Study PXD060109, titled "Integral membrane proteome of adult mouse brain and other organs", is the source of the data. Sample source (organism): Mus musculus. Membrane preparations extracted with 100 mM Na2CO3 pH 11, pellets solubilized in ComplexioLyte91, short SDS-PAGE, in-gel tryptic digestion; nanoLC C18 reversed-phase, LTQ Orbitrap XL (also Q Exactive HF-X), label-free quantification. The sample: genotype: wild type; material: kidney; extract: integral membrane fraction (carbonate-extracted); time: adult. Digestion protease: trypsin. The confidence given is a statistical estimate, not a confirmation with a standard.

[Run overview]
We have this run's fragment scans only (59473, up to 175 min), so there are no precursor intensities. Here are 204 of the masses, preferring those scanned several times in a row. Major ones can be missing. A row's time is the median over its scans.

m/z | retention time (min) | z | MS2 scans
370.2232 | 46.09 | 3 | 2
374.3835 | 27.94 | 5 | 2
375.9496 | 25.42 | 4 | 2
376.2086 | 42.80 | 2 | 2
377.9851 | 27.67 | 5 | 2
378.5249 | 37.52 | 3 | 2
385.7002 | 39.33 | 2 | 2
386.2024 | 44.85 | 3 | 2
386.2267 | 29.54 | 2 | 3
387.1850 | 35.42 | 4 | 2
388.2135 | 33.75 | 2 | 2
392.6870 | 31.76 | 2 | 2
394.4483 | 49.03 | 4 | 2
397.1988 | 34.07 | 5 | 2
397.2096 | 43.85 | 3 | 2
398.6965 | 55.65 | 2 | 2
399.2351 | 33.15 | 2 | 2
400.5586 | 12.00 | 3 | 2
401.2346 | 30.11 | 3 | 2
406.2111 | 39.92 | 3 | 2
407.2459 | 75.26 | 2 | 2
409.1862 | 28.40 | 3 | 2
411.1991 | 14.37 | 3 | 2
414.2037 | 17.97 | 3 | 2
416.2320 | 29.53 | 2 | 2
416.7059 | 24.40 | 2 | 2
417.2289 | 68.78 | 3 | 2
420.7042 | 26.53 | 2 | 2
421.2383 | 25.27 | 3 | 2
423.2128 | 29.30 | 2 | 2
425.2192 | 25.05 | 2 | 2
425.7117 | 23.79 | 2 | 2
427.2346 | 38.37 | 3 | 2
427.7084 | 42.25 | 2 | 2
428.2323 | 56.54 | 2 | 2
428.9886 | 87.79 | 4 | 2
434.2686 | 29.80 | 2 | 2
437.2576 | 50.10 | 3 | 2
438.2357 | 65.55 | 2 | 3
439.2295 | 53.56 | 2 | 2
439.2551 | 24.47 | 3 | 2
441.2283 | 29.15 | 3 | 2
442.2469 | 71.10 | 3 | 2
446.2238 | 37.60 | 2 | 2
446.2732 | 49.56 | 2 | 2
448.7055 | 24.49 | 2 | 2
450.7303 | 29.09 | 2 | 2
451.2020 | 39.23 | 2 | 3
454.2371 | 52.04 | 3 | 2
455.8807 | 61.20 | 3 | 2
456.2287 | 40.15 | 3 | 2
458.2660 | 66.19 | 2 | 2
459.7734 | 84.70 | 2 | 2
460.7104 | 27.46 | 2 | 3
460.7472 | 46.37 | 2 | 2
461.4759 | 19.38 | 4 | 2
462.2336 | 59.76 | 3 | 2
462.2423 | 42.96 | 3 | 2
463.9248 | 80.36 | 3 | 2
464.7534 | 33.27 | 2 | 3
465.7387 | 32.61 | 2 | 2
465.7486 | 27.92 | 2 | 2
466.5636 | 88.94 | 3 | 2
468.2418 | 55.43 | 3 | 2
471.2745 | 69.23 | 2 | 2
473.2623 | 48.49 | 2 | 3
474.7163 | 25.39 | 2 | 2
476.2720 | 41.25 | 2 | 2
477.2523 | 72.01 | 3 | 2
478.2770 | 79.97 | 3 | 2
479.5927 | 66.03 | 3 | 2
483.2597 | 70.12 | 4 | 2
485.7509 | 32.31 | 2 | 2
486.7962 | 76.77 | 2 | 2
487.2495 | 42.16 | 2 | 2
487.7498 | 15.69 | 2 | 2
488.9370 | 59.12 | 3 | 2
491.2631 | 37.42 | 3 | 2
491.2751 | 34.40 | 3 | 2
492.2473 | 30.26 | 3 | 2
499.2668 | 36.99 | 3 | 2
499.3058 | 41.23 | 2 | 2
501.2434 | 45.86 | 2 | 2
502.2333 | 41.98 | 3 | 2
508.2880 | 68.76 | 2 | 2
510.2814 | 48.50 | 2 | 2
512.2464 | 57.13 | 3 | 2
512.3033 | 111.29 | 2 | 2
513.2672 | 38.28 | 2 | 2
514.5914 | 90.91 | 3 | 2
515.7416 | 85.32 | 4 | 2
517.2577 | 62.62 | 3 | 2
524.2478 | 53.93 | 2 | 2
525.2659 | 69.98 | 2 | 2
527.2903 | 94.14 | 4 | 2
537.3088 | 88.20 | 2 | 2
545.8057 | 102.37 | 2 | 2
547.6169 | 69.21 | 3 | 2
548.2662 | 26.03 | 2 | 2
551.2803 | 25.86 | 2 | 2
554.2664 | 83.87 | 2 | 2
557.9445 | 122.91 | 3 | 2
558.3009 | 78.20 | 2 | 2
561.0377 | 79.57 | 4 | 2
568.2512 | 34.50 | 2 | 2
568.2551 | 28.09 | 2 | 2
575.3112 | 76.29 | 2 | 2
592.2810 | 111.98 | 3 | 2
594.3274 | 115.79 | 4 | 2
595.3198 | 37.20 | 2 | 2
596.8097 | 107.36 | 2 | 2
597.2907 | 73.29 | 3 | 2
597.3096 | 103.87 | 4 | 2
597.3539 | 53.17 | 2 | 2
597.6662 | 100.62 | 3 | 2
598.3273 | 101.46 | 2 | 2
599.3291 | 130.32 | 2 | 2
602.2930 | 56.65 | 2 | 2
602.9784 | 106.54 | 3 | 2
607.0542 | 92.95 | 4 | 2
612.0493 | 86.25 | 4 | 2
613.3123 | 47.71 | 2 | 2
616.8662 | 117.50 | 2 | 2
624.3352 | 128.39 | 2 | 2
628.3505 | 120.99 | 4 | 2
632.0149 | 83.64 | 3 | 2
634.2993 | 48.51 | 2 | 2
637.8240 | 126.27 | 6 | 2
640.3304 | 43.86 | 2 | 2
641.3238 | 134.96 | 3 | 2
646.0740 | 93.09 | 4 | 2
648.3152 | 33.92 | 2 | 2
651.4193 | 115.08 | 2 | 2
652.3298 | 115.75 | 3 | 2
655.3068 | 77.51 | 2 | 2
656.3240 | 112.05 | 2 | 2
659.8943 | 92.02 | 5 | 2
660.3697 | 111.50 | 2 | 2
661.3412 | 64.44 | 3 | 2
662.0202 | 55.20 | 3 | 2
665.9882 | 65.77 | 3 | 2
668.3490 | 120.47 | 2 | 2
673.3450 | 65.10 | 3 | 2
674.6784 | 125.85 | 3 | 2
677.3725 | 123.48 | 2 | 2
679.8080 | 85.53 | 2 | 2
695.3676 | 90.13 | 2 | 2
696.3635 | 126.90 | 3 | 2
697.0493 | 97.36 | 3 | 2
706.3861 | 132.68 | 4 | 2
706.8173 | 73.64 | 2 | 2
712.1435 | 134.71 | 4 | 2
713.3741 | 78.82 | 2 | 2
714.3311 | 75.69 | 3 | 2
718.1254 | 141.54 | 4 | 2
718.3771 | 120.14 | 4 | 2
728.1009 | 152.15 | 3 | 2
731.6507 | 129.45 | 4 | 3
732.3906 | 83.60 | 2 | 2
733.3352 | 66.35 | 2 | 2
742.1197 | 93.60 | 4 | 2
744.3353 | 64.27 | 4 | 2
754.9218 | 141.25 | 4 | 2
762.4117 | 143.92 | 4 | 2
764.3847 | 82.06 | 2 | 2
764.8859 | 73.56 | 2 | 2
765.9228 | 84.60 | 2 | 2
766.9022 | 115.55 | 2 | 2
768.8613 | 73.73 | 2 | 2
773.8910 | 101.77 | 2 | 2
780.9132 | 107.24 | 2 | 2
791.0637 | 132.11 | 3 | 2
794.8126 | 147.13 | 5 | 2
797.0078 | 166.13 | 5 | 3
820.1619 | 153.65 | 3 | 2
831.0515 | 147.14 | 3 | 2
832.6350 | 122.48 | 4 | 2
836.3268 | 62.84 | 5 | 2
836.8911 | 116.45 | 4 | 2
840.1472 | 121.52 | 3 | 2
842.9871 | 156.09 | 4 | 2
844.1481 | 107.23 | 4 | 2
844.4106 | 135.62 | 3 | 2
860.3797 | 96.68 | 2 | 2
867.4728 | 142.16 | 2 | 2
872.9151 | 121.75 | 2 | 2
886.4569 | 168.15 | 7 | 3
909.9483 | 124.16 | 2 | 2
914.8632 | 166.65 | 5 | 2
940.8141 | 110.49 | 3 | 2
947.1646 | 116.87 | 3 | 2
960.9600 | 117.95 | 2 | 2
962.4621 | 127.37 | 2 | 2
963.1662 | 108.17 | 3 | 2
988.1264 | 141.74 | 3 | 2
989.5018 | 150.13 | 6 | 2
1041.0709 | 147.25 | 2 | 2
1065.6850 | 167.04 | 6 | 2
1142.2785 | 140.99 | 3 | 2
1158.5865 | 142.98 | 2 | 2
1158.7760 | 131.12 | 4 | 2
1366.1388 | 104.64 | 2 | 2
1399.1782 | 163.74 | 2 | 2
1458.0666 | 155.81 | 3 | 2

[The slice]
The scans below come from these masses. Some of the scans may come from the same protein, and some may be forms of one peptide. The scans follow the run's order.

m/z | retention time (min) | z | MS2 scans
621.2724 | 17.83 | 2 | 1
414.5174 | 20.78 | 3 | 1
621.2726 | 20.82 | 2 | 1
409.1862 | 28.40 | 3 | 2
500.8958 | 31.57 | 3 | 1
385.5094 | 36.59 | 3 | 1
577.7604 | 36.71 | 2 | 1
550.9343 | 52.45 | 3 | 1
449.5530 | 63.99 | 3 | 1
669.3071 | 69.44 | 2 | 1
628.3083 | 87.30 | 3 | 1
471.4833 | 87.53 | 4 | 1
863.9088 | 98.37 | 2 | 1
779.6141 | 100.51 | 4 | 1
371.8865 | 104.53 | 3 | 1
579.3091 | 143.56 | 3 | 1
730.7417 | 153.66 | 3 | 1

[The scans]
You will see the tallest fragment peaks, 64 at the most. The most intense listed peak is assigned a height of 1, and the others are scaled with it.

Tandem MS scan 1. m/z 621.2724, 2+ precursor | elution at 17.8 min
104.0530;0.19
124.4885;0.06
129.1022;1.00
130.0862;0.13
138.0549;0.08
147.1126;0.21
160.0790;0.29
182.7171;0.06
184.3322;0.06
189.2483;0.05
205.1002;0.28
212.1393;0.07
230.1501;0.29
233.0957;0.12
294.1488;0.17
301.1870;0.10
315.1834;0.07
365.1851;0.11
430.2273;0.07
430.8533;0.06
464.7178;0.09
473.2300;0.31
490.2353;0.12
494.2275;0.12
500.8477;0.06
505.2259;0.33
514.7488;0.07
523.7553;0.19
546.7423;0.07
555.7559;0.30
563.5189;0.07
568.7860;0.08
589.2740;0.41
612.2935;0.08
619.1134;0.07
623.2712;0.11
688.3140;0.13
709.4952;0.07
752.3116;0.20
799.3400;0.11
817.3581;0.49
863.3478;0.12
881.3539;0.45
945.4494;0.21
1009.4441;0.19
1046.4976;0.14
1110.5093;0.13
Potential peptides:
#1 MTKEEEEAM[+15.9949]K	very strong, 99%
Protein: Sodium/glucose cotransporter 1 (Slc5a1, Q8C3K6)
Ions assigned: Imm-M 104.0530, y1-H2O 129.1022, y1-NH3 130.0862, y1 147.1126, a2 205.1002, y2-CH4SO 230.1501, b2 233.0957, y2 294.1488, y3-CH4SO 301.1870, y3 365.1851, y4-CH4SO 430.2273, y8-CH4SO(2+) 473.2300, b4 490.2353, y4 494.2275, y8(2+) 505.2259, y9-CH4SO(2+) 523.7553, y9-H2O(2+) 546.7423, y9(2+) 555.7559, precursor-CH4SO(2+) 589.2740, y5 623.2712, y6-CH4SO 688.3140, y6 752.3116, y7-CH4SO 817.3581, y7-H2O 863.3478, y7 881.3539, y8-CH4SO 945.4494, y8 1009.4441, y9-CH4SO 1046.4976, y9 1110.5093

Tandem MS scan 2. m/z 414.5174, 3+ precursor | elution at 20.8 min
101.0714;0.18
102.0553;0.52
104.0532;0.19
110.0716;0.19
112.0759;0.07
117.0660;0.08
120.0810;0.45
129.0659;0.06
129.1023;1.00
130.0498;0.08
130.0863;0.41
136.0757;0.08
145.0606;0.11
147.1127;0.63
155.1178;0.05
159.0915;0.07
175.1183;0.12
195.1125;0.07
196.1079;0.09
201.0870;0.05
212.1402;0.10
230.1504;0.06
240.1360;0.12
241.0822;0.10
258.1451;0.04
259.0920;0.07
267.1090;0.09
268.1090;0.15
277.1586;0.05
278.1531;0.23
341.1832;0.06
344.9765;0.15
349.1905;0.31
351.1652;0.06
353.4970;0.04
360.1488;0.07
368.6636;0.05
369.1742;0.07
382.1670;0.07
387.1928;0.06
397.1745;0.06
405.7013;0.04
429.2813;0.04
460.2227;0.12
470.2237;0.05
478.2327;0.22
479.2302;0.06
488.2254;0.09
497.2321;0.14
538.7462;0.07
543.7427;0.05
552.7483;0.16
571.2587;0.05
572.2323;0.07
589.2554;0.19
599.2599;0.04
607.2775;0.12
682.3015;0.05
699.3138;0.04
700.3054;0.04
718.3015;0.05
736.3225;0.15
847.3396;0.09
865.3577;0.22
Potential peptides:
#1 M[+15.9949]TKEEEEAMK	very strong, 99%
Protein: Sodium/glucose cotransporter 1 (Slc5a1, Q8C3K6)
Ions assigned: Imm-E 102.0553, Imm-M 104.0532, y1-H2O 129.1023, y1-NH3 130.0863, y1 147.1127, y2 278.1531, y3 349.1905, y6-NH3(2+) 360.1488, y6(2+) 368.6636, y4-H2O 460.2227, y4 478.2327, y8(2+) 497.2321, y9-H2O(2+) 538.7462, y5 607.2775, y6-H2O 718.3015, y6 736.3225, y7 865.3577

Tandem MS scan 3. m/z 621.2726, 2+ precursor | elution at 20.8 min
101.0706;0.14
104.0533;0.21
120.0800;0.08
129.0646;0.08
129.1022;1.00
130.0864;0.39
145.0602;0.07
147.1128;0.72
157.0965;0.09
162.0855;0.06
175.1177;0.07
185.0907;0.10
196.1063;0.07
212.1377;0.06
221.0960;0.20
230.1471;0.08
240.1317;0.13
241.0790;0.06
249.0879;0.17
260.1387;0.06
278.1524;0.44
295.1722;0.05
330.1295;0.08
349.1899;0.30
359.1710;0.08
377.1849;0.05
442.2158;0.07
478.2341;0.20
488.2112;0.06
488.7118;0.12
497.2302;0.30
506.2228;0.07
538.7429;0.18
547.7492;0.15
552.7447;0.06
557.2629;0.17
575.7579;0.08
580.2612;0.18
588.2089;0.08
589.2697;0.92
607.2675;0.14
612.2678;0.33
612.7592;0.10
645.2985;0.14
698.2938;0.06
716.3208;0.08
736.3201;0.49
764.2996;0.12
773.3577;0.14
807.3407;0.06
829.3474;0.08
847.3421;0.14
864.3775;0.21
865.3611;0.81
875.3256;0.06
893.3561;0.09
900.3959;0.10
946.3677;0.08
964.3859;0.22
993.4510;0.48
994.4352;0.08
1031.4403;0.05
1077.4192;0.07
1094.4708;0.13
Same neutral mass as scan 2, at another charge and at about the same time. The peaks in common include scan 2's y1, y2, y3, y4, y5, y6, y7 and y8(2+).
Potential peptides:
#1 M[+15.9949]TKEEEEAMK	very strong, 99%
Protein: Sodium/glucose cotransporter 1 (Slc5a1, Q8C3K6)
Ions assigned: Imm-M 104.0533, y1-H2O 129.1022, y1-NH3 130.0864, y1 147.1128, b2-CH4SO 185.0907, TK-H2O internal 212.1377, a2 221.0960, TK internal 230.1471, b2 249.0879, y2 278.1524, EEA internal 330.1295, y3 349.1899, b3-H2O 359.1710, b3 377.1849, y4 478.2341, b4-H2O 488.2112, y8-NH3(2+) 488.7118, y8(2+) 497.2302, b4 506.2228, y9-H2O(2+) 538.7429, y9(2+) 547.7492, y5-H2O 589.2697, y5 607.2675, precursor-H2O(2+) 612.2678, precursor-NH3(2+) 612.7592, y6 736.3201, b6 764.2996, y7-H2O 847.3421, y7 865.3611, b7 893.3561, b8-CH4SO 900.3959, b8-H2O 946.3677, b8 964.3859, y8 993.4510, b9-H2O 1077.4192

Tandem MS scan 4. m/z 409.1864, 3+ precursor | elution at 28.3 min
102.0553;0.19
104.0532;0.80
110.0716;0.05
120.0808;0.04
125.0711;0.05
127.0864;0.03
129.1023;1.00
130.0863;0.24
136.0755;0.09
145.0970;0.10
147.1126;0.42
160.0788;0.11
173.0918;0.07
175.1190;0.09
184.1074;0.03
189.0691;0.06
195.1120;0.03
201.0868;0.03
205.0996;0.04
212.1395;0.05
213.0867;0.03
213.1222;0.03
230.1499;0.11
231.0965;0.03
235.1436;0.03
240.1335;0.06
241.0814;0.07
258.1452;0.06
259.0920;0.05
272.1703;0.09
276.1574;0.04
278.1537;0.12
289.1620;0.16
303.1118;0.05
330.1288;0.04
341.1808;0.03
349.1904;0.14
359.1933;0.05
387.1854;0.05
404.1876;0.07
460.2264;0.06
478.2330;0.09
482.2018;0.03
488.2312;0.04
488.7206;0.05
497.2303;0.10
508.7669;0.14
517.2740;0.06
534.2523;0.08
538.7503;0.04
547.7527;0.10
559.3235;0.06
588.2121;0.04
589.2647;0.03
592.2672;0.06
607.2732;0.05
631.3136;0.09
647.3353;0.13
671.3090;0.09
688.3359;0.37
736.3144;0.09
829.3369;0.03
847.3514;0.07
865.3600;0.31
Against scan 1, this peptide measures about 15.99 Da lighter. The peaks in common include that scan's y1. Shifted by that mass: that scan's y2 to 278.1537, y3 to 349.1904, y4 to 478.2330, y5 to 607.2732, y6 to 736.3144.
Potential peptides:
#1 MTKEEEEAMK	very strong, 99%
Protein: Sodium/glucose cotransporter 1 (Slc5a1, Q8C3K6)
Ions assigned: Imm-E 102.0553, Imm-M 104.0532, y1-H2O 129.1023, y1-NH3 130.0863, y1 147.1126, a2 205.0996, y2 278.1537, EEA internal 330.1288, TKE-H2O internal 341.1808, y3 349.1904, TKE internal 359.1933, KEE internal 387.1854, y4-H2O 460.2264, y4 478.2330, y8-H2O(2+) 488.2312, y8-NH3(2+) 488.7206, y8(2+) 497.2303, y9-H2O(2+) 538.7503, y9(2+) 547.7527, y5-H2O 589.2647, y5 607.2732, y6 736.3144, y7-H2O 847.3514, y7 865.3600

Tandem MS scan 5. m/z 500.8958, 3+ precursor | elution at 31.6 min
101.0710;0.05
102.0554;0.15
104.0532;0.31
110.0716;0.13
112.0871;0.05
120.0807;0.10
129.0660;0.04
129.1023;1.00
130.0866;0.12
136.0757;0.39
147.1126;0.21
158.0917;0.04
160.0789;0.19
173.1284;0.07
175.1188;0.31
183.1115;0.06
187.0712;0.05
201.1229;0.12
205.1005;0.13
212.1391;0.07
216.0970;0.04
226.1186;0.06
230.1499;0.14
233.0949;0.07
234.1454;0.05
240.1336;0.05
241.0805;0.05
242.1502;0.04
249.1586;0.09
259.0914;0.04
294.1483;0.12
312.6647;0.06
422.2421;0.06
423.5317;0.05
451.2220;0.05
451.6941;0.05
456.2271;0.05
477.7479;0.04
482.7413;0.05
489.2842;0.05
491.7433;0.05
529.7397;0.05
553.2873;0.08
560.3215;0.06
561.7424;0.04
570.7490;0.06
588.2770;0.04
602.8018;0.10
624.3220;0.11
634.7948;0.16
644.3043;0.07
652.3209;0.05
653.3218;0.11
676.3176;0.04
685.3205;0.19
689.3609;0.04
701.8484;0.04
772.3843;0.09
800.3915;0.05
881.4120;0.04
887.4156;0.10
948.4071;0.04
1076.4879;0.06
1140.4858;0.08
Against scan 1, the neutral mass is about 259.14 Da heavier. Shared peaks include that scan's b2, y1 and y2. Shifted by that mass, divided by the ion's charge: scan 1's y3 to 624.3220 (y5 here), y7 to 1140.4858 (y9 here), y8(2+) to 634.7948 (y10(2+) here), y9(2+) to 685.3205 (y11(2+) here).
Potential peptides:
#1 MTKEEEEAMKM[+15.9949]K	very strong, 99%
Protein: Sodium/glucose cotransporter 1 (Slc5a1, Q8C3K6)
Ions assigned: Imm-E 102.0554, Imm-M 104.0532, y1-H2O 129.1023, y1-NH3 130.0866, y1 147.1126, a2 205.1005, y2-CH4SO 230.1499, b2 233.0949, y2 294.1483, y5(2+) 312.6647, y3 422.2421, y10(3+) 423.5317, y4-CH4SO 489.2842, y4 553.2873, y5-CH4SO 560.3215, y9-H2O(2+) 561.7424, y9(2+) 570.7490, y10-CH4SO(2+) 602.8018, y5 624.3220, y10(2+) 634.7948, y11-CH4SO(2+) 653.3218, y11-H2O(2+) 676.3176, y11(2+) 685.3205, y6-CH4SO 689.3609, b8 948.4071, y9-CH4SO 1076.4879, y9 1140.4858

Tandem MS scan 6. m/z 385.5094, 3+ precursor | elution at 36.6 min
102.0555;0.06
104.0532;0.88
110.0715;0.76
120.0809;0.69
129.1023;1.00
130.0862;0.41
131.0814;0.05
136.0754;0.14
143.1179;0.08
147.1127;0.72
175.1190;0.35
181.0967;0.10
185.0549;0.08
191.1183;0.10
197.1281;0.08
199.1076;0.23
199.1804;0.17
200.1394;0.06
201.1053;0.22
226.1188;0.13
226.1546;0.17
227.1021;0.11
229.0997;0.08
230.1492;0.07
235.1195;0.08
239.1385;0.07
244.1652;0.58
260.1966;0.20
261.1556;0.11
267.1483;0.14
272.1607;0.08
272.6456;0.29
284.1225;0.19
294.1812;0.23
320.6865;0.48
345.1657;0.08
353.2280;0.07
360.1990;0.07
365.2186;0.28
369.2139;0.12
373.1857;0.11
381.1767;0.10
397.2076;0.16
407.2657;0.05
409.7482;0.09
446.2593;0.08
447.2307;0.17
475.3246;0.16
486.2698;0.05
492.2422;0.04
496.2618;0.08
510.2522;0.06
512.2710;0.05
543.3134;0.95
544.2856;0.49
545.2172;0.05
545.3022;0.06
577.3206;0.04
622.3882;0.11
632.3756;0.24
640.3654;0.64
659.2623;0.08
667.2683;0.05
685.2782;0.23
Potential peptides:
#1 AKDDDNMAFK	very strong, 99%
Protein: Monocarboxylate transporter 10 (Slc16a10, Q3U9N9)
Ions assigned: Imm-M 104.0532, Imm-F 120.0809, y1-H2O 129.1023, y1-NH3 130.0862, y1 147.1127, b2 200.1394, y2 294.1812, y3 365.2186, y4 496.2618, b5 545.2172, b6 659.2623

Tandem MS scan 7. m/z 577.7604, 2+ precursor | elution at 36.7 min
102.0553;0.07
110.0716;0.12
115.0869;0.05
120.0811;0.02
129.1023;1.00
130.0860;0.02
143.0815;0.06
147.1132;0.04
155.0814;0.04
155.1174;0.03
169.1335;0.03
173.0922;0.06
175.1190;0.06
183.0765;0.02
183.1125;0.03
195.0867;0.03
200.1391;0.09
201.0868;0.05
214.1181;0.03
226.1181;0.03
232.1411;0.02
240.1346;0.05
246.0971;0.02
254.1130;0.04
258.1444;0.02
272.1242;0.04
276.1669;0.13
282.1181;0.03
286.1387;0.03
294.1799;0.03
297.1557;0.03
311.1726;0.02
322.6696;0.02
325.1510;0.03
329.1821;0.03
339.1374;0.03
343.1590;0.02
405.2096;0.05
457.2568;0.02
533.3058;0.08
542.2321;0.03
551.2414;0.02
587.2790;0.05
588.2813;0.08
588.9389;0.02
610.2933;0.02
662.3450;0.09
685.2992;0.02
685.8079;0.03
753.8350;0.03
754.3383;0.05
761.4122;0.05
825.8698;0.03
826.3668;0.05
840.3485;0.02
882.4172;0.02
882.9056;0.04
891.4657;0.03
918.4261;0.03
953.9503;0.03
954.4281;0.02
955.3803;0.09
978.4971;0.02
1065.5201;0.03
Same neutral mass as scan 6, in a different charge state and at about the same time. Shared peaks include scan 6's b2, y1 and y2.
Potential peptides:
#1 AKDDDNMAFK	strong, 90%
Protein: Monocarboxylate transporter 10 (Slc16a10, Q3U9N9)
Ions assigned: Imm-F 120.0811, y1-H2O 129.1023, y1-NH3 130.0860, y1 147.1132, b2-NH3 183.1125, b2 200.1391, y2 294.1799, b3-H2O 297.1557, y9(2+) 542.2321, y5 610.2933, y7 840.3485, y8 955.3803
Likely co-fragmented peptide: AKEAAALGSHGSC[+57.0215]SSEVEKETR (4+, m/z 576.78): y1 175.1190, y2 276.1669, b3 329.1821, y3 405.2096, y4 533.3058, y5 662.3450, y6 761.4122

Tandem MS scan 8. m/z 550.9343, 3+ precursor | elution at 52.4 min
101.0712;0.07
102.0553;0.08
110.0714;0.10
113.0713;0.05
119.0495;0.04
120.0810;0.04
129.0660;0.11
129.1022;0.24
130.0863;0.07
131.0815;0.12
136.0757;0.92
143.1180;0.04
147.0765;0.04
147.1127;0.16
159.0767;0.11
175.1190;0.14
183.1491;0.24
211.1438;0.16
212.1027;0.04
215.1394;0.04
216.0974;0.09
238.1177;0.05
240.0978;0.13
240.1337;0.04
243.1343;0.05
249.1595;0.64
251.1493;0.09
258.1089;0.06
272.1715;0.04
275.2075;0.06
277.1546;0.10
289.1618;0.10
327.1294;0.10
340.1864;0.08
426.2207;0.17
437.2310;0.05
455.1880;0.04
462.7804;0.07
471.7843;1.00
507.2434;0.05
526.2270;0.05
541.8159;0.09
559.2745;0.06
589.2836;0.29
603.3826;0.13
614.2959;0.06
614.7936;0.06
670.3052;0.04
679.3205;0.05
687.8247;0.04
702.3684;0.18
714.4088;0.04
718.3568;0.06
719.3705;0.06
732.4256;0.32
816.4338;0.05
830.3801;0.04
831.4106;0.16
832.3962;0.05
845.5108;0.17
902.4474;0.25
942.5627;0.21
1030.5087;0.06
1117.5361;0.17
Potential peptides:
#1 YIEQSQAEIYHNR	very strong, 99%
Protein: Complex I assembly factor TIMMDC1, mitochondrial (Timmdc1, Q8BUY5)
Ions assigned: Imm-Q 101.0712, Imm-E 102.0553, Imm-H 110.0714, Imm-Y 136.0757, y1 175.1190, IE-CO internal 215.1394, QS internal 216.0974, EQ-H2O internal 240.0978, IE internal 243.1343, a2 249.1595, EQ internal 258.1089, b2 277.1546, y2 289.1618, y3 426.2207, y8-NH3(2+) 507.2434, y9(2+) 559.2745, y4 589.2836, y10-H2O(2+) 614.2959, y10-NH3(2+) 614.7936, y11(2+) 687.8247, y5 702.3684, y6 831.4106, y7 902.4474, y8 1030.5087, y9 1117.5361

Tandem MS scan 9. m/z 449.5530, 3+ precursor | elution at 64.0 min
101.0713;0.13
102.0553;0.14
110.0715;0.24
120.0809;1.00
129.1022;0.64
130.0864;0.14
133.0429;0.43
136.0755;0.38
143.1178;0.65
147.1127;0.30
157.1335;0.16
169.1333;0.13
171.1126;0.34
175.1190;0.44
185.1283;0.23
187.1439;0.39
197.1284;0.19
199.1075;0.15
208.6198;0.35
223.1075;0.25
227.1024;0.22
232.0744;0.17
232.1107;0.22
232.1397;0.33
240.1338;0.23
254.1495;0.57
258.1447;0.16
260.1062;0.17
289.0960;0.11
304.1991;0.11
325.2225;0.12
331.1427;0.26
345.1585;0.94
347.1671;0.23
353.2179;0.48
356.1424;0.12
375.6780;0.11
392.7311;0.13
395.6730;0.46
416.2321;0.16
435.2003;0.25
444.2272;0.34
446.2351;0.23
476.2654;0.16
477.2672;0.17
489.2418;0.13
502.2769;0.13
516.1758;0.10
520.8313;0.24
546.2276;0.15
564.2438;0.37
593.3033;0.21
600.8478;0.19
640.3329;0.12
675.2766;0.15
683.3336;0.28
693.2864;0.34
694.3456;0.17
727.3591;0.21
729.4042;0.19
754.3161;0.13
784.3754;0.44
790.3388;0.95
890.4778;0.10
Potential peptides:
#1 IAC[+57.0215]VLPEEC[+57.0215]QK	very strong, 99%
Protein: Sodium/glucose cotransporter 1 (Slc5a1, Q8C3K6)
Ions assigned: Imm-Q 101.0713, Imm-E 102.0553, y1-H2O 129.1022, y1-NH3 130.0864, Imm-C(cam) 133.0429, y1 147.1127, a2 157.1335, b2 185.1283, y2-NH3 258.1447, AC[+57.0215]V internal 331.1427, b3 345.1585, PEE internal 356.1424, y6(2+) 395.6730, a4 416.2321, y3 435.2003, b4 444.2272, PEEC[+57.0215] internal 516.1758, y4-H2O 546.2276, y4 564.2438, y5-H2O 675.2766, y5 693.2864, y6 790.3388

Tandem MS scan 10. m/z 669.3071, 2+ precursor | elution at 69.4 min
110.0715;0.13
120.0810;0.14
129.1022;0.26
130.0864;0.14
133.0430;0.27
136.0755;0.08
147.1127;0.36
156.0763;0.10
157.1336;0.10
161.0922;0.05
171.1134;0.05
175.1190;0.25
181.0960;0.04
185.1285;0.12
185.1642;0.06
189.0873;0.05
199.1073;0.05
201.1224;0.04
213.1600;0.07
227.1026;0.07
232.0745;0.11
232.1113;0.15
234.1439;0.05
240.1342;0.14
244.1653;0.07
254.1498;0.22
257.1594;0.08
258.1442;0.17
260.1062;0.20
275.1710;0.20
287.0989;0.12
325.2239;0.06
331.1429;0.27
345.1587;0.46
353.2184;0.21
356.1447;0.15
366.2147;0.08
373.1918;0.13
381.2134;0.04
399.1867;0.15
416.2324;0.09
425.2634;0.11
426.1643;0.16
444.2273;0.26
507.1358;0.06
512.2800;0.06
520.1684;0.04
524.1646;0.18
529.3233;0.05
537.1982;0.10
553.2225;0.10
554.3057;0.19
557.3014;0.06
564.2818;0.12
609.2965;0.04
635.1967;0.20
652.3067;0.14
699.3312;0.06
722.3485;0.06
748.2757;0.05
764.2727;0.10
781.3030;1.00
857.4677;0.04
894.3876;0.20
Relative to scan 9, this peptide measures about 9.04 Da lighter. The peaks in common include that scan's b2, b3, b4 and y1. Shifted by that mass: scan 9's y3 to 426.1643, y6 to 781.3030.
Potential peptides:
#1 IAC[+57.0215]VLPEEC[+47.9847]QK	strong, 90%
Protein: Sodium/glucose cotransporter 1 (Slc5a1, Q8C3K6)
Ions assigned: y1-H2O 129.1022, y1-NH3 130.0864, Imm-C(cam) 133.0430, y1 147.1127, a2 157.1336, b2 185.1285, y2-H2O 257.1594, y2-NH3 258.1442, y2 275.1710, AC[+57.0215]V internal 331.1429, b3 345.1587, PEE internal 356.1447, C[+57.0215]VL internal 373.1918, a4 416.2324, y3 426.1643, b4 444.2273, PEEC[+47.9847] internal 507.1358, y4-H2O 537.1982, PEEC[+47.9847]Q internal 635.1967, y6-NH3 764.2727, y6 781.3030, y7 894.3876

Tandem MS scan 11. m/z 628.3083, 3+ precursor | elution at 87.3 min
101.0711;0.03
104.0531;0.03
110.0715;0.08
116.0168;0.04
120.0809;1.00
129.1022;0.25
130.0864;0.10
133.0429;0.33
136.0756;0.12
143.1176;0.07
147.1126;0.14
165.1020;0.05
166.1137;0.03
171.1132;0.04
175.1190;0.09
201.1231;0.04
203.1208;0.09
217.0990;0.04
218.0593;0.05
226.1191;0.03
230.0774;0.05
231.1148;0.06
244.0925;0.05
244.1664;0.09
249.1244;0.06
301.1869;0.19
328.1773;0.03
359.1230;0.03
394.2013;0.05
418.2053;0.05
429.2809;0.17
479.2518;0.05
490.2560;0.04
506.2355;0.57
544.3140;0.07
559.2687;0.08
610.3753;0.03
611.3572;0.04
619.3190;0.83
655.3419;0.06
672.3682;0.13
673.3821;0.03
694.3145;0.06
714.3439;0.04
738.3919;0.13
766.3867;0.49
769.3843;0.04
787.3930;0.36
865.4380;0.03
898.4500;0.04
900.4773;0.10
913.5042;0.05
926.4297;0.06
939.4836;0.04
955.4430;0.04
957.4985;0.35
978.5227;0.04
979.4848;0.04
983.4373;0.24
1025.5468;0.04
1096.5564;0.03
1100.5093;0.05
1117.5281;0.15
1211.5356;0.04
Potential peptides:
#1 RAYDLFC[+57.0215]GLDQDKGPK	very strong, 99%
Protein: Sodium/glucose cotransporter 1 (Slc5a1, Q8C3K6)
Ions assigned: Imm-Q 101.0711, Imm-F 120.0809, y1-H2O 129.1022, y1-NH3 130.0864, Imm-C(cam) 133.0429, Imm-Y 136.0756, GL-CO internal 143.1176, y1 147.1126, GL internal 171.1132, C[+57.0215]G internal 218.0593, DQ internal 244.0925, y2 244.1664, y3 301.1869, y6-NH3(2+) 328.1773, y7(2+) 394.2013, y4 429.2809, y9(2+) 479.2518, b4 506.2355, y5 544.3140, y10(2+) 559.2687, b5 619.3190, y6-NH3 655.3419, y6 672.3682, a6 738.3919, b6 766.3867, y7-H2O 769.3843, y7 787.3930, y8 900.4773, y9-H2O 939.4836, a8 955.4430, y9 957.4985, b8 983.4373, y10-NH3 1100.5093, y10 1117.5281

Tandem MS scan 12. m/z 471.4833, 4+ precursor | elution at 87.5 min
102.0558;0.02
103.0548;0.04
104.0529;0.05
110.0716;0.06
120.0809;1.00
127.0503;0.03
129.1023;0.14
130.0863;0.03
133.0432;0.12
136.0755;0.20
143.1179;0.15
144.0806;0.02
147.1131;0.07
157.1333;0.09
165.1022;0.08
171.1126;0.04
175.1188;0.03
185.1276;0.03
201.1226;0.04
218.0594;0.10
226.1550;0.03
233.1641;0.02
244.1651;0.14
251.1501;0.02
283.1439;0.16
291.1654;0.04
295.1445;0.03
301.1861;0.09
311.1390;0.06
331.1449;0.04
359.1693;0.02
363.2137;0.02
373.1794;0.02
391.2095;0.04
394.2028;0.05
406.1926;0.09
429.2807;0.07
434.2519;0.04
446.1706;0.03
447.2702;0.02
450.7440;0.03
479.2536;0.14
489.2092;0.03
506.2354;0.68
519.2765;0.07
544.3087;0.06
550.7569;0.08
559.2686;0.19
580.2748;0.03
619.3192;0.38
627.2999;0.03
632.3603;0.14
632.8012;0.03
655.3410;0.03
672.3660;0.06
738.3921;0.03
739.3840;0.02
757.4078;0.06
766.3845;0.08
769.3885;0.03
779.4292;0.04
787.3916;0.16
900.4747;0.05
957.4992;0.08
Same neutral mass as scan 11, in a different charge state and at about the same time. The peaks in common include scan 11's y5, y6, y7, y7(2+), y8, y9, y9(2+) and y10(2+).
Potential peptides:
#1 RAYDLFC[+57.0215]GLDQDKGPK	very strong, 99%
Protein: Sodium/glucose cotransporter 1 (Slc5a1, Q8C3K6)
Ions assigned: Imm-F 120.0809, y1-H2O 129.1023, y1-NH3 130.0863, Imm-C(cam) 133.0432, Imm-Y 136.0755, GL-CO internal 143.1179, y1 147.1131, GL internal 171.1126, C[+57.0215]G internal 218.0594, y2-H2O 226.1550, y2 244.1651, y3 301.1861, C[+57.0215]GL internal 331.1449, a3 363.2137, y10(3+) 373.1794, b3 391.2095, y7(2+) 394.2028, y4 429.2807, C[+57.0215]GLD internal 446.1706, y8(2+) 450.7440, y9(2+) 479.2536, b4-NH3 489.2092, b4 506.2354, y5 544.3087, y10-NH3(2+) 550.7569, y10(2+) 559.2686, b5 619.3192, y11(2+) 632.8012, y6-NH3 655.3410, y6 672.3660, a6 738.3921, b6 766.3845, y7-H2O 769.3885, y7 787.3916, y8 900.4747, y9 957.4992

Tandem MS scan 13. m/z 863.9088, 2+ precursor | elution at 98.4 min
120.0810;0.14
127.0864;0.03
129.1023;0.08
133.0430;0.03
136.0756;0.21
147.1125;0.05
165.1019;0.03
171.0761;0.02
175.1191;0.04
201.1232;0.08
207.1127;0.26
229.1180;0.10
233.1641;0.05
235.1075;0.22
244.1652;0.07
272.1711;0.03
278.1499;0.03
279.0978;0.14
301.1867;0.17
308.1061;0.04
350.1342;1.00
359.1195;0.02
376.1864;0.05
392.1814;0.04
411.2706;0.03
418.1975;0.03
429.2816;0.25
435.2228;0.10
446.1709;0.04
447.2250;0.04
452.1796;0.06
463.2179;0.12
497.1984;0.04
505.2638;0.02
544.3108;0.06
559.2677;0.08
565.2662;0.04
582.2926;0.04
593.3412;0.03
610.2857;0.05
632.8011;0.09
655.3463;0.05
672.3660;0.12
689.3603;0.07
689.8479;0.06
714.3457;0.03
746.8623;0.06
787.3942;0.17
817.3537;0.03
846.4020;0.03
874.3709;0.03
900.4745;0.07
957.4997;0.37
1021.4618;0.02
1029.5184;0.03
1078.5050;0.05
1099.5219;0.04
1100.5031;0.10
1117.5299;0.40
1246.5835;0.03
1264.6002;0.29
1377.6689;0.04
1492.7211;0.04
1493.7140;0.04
Relative to scan 11, this peptide measures about 156.10 Da lighter. Shared peaks include scan 11's y4, y5, y6, y7, y8, y9, y10 and y10(2+). Shifted by that mass: scan 11's b4 to 350.1342 (b3 here), b5 to 463.2179 (b4 here), b6 to 610.2857 (b5 here).
Potential peptides:
#1 AYDLFC[+57.0215]GLDQDKGPK	very strong, 99%
Protein: Sodium/glucose cotransporter 1 (Slc5a1, Q8C3K6)
Ions assigned: Imm-F 120.0810, y1-H2O 129.1023, Imm-C(cam) 133.0430, Imm-Y 136.0756, y1 147.1125, DL-CO internal 201.1232, a2 207.1127, DL internal 229.1180, b2 235.1075, y2 244.1652, YD internal 279.0978, y3 301.1867, FC[+57.0215] internal 308.1061, b3 350.1342, DQD internal 359.1195, DLF internal 376.1864, YDL internal 392.1814, y4-H2O 411.2706, y4 429.2816, a4 435.2228, C[+57.0215]GLD internal 446.1709, b4 463.2179, y5 544.3108, y10(2+) 559.2677, a5 582.2926, b5 610.2857, y11(2+) 632.8011, y6-NH3 655.3463, y6 672.3660, y13(2+) 746.8623, y7 787.3942, y8 900.4745, y9 957.4997, y10-H2O 1099.5219, y10-NH3 1100.5031, y10 1117.5299, y11-H2O 1246.5835, y11 1264.6002, y12 1377.6689, y13 1492.7211, y13 13C 1493.7140

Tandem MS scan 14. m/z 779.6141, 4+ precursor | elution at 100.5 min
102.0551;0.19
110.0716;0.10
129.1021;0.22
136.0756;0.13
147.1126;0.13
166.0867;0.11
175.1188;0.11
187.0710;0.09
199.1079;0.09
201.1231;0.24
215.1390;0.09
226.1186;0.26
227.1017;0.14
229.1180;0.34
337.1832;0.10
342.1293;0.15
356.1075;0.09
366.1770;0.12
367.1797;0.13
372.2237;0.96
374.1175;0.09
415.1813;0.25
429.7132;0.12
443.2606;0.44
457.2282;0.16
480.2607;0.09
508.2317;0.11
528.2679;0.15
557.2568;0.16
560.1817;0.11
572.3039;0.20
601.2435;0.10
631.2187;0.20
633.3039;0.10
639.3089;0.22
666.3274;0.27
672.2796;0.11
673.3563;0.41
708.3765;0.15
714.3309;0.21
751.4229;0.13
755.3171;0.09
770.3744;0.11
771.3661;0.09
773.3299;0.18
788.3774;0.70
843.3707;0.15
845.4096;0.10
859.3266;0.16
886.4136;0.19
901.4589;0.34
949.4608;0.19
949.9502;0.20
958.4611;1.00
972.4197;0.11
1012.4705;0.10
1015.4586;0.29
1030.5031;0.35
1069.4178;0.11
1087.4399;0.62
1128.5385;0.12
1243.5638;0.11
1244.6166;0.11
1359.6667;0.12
Potential peptides:
#1 IDLDAGEEEDIPEDSKDTIEIDTEAPQK	very strong, 99%
Protein: Sodium/glucose cotransporter 1 (Slc5a1, Q8C3K6)
Ions assigned: Imm-E 102.0551, y1-H2O 129.1021, y1 147.1126, DA internal 187.0710, PE-CO internal 199.1079, a2 201.1231, TI internal 215.1390, PQ internal 226.1186, PE internal 227.1017, b2 229.1180, y6(2+) 337.1832, PED internal 342.1293, EED-H2O internal 356.1075, y3 372.2237, EED internal 374.1175, DLDA internal 415.1813, y4 443.2606, b4 457.2282, b5 528.2679, PEDSK internal 557.2568, y5 572.3039, y17(3+) 639.3089, PEDSKD internal 672.2796, y6 673.3563, b7 714.3309, y7-H2O 770.3744, y7 788.3774, b8 843.3707, y15(2+) 845.4096, y8 901.4589, y17-H2O(2+) 949.4608, y17-NH3(2+) 949.9502, y17(2+) 958.4611, b9 972.4197, y9 1030.5031, b10 1087.4399, y12 1359.6667

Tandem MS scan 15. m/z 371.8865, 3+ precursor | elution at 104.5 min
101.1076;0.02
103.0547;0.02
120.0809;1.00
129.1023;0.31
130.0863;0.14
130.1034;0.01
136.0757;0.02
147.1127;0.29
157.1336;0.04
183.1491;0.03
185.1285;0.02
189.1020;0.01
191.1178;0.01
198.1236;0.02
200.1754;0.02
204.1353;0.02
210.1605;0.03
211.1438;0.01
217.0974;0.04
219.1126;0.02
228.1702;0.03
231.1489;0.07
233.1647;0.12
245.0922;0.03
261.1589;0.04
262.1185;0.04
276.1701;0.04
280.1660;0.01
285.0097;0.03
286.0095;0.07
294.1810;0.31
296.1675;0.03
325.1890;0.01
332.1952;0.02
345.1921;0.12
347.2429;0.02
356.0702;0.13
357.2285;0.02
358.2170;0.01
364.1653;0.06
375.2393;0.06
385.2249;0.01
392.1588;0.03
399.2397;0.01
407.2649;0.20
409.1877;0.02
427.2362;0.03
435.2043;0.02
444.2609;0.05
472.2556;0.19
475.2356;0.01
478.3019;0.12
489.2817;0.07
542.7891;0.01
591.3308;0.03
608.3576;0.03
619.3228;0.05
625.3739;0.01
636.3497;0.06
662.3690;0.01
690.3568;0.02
Potential peptides:
#1 KVFNFALFK	very strong, 99%
Protein: Monocarboxylate transporter 10 (Slc16a10, Q3U9N9)
Ions assigned: a1 101.1076, Imm-F 120.0809, y1-H2O 129.1023, y1-NH3 130.0863, y1 147.1127, AL-CO internal 157.1336, AL internal 185.1285, FA-CO internal 191.1178, a2 200.1754, y3(2+) 204.1353, b2-H2O 210.1605, b2-NH3 211.1438, FA internal 219.1126, b2 228.1702, LF-CO internal 233.1647, LF internal 261.1589, FN internal 262.1185, y2-H2O 276.1701, y2 294.1810, y7(3+) 296.1675, FAL internal 332.1952, b6-H2O(2+) 345.1921, a3 347.2429, b3-H2O 357.2285, b3 375.2393, y3 407.2649, FNF internal 409.1877, b4-NH3 472.2556, y4 478.3019, b4 489.2817, a5 608.3576, b5-NH3 619.3228, y5 625.3739, b5 636.3497, b6-NH3 690.3568

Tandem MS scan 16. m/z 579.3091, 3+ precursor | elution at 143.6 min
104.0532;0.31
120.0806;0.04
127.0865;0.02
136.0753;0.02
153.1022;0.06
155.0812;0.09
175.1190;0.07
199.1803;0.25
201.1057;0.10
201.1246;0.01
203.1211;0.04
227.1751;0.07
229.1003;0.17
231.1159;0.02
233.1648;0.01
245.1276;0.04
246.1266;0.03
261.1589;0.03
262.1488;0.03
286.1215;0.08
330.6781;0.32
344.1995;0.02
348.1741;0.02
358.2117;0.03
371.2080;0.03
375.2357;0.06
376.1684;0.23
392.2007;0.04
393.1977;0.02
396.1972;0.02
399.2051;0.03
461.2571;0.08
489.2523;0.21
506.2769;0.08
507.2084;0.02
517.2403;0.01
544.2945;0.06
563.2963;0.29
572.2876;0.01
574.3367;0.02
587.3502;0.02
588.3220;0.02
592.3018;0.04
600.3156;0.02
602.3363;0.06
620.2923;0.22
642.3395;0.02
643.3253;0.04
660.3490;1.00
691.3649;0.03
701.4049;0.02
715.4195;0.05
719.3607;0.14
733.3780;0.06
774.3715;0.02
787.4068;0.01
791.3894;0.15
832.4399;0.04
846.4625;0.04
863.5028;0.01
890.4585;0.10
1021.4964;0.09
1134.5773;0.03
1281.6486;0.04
Potential peptides:
#1 LLPMFLMVMPGMISR	very strong, 99%
Protein: Sodium/glucose cotransporter 1 (Slc5a1, Q8C3K6) (or a close relative)
Ions assigned: Imm-M 104.0532, Imm-F 120.0806, PG-CO internal 127.0865, PG internal 155.0812, y1 175.1190, a2 199.1803, PM-CO internal 201.1057, IS internal 201.1246, MV-CO internal 203.1211, b2 227.1751, PM internal 229.1003, MV internal 231.1159, FL-CO internal 233.1648, FL internal 261.1589, y2 262.1488, MPG internal 286.1215, y6(2+) 330.6781, LMV internal 344.1995, y3-NH3 358.2117, y3 375.2357, PMF internal 376.1684, MFL internal 392.2007, y7(2+) 396.1972, PGMI internal 399.2051, y4-NH3 489.2523, y4 506.2769, y5 563.2963, b5 602.3363, PMFLM internal 620.2923, y6-H2O 642.3395, y6-NH3 643.3253, y6 660.3490, b6 715.4195, PMFLMV internal 719.3607, y7 791.3894, b7 846.4625, y8 890.4585, y9 1021.4964, y10 1134.5773, y11 1281.6486

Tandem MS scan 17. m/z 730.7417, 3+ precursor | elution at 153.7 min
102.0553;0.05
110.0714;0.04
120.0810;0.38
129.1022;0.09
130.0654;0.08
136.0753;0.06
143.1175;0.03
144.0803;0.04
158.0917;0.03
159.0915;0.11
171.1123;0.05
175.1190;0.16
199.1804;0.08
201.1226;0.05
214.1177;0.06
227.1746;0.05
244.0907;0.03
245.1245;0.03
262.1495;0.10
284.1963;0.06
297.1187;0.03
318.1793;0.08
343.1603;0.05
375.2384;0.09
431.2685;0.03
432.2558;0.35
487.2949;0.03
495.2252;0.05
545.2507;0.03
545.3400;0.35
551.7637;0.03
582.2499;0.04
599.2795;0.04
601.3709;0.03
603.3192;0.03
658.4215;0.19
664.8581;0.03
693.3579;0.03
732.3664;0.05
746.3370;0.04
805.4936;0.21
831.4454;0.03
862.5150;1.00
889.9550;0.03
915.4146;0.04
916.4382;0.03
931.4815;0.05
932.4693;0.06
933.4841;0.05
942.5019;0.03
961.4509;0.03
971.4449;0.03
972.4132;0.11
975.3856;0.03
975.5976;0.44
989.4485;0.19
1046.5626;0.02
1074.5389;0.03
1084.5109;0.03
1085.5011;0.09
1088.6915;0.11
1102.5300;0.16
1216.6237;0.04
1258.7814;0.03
Potential peptides:
#1 VNEQGAFWGLILGFLIGISR	very strong, 99%
Protein: Sodium/glucose cotransporter 1 (Slc5a1, Q8C3K6)
Ions assigned: Imm-E 102.0553, Imm-F 120.0810, GL-CO internal 143.1175, y1-NH3 158.0917, Imm-W 159.0915, GL internal 171.1123, y1 175.1190, LI-CO internal 199.1804, IS internal 201.1226, b2 214.1177, LI internal 227.1746, NE internal 244.0907, y2-NH3 245.1245, y2 262.1495, GLI internal 284.1963, LGF internal 318.1793, b3 343.1603, y3 375.2384, y4 432.2558, y5 545.3400, b6-NH3 582.2499, b6 599.2795, y6 658.4215, b7 746.3370, y7 805.4936, y8 862.5150, a9 961.4509, b9-H2O 971.4449, b9-NH3 972.4132, y9 975.5976, b9 989.4485, a10 1074.5389, b10-H2O 1084.5109, b10-NH3 1085.5011, y10 1088.6915, b10 1102.5300, y12 1258.7814

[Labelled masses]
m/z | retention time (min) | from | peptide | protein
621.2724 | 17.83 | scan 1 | MTKEEEEAM[+15.9949]K | Slc5a1
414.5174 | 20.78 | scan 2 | M[+15.9949]TKEEEEAMK | Slc5a1
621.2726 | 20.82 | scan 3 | M[+15.9949]TKEEEEAMK | Slc5a1
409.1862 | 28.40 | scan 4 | MTKEEEEAMK | Slc5a1
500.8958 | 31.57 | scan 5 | MTKEEEEAMKM[+15.9949]K | Slc5a1
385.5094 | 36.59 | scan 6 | AKDDDNMAFK | Slc16a10
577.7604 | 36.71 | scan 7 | AKDDDNMAFK | Slc16a10
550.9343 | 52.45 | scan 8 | YIEQSQAEIYHNR | Timmdc1
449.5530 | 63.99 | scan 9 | IAC[+57.0215]VLPEEC[+57.0215]QK | Slc5a1
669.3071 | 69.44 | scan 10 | IAC[+57.0215]VLPEEC[+47.9847]QK | Slc5a1
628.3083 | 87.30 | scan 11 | RAYDLFC[+57.0215]GLDQDKGPK | Slc5a1
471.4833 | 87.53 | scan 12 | RAYDLFC[+57.0215]GLDQDKGPK | Slc5a1
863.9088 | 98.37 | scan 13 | AYDLFC[+57.0215]GLDQDKGPK | Slc5a1
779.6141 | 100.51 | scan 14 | IDLDAGEEEDIPEDSKDTIEIDTEAPQK | Slc5a1
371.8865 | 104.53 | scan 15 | KVFNFALFK | Slc16a10
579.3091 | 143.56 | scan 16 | LLPMFLMVMPGMISR | Slc5a1 (or a close relative)
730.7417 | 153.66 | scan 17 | VNEQGAFWGLILGFLIGISR | Slc5a1

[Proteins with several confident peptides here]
- Scans 1, 2, 3, 4, 5, 9, 10, 11, 12, 13, 14, 16 and 17: 8 peptides of Sodium/glucose cotransporter 1 (Slc5a1, Q8C3K6). These scans cover residues 322-336, 343-353, 480-499, 571-598 and 605-632 of its 665 residues. 1 of the peptides could also come from a close relative.
- Scans 6, 7 and 15: 2 peptides of Monocarboxylate transporter 10 (Slc16a10, Q3U9N9). These scans cover residues 101-110 and 278-286 of its 512 residues.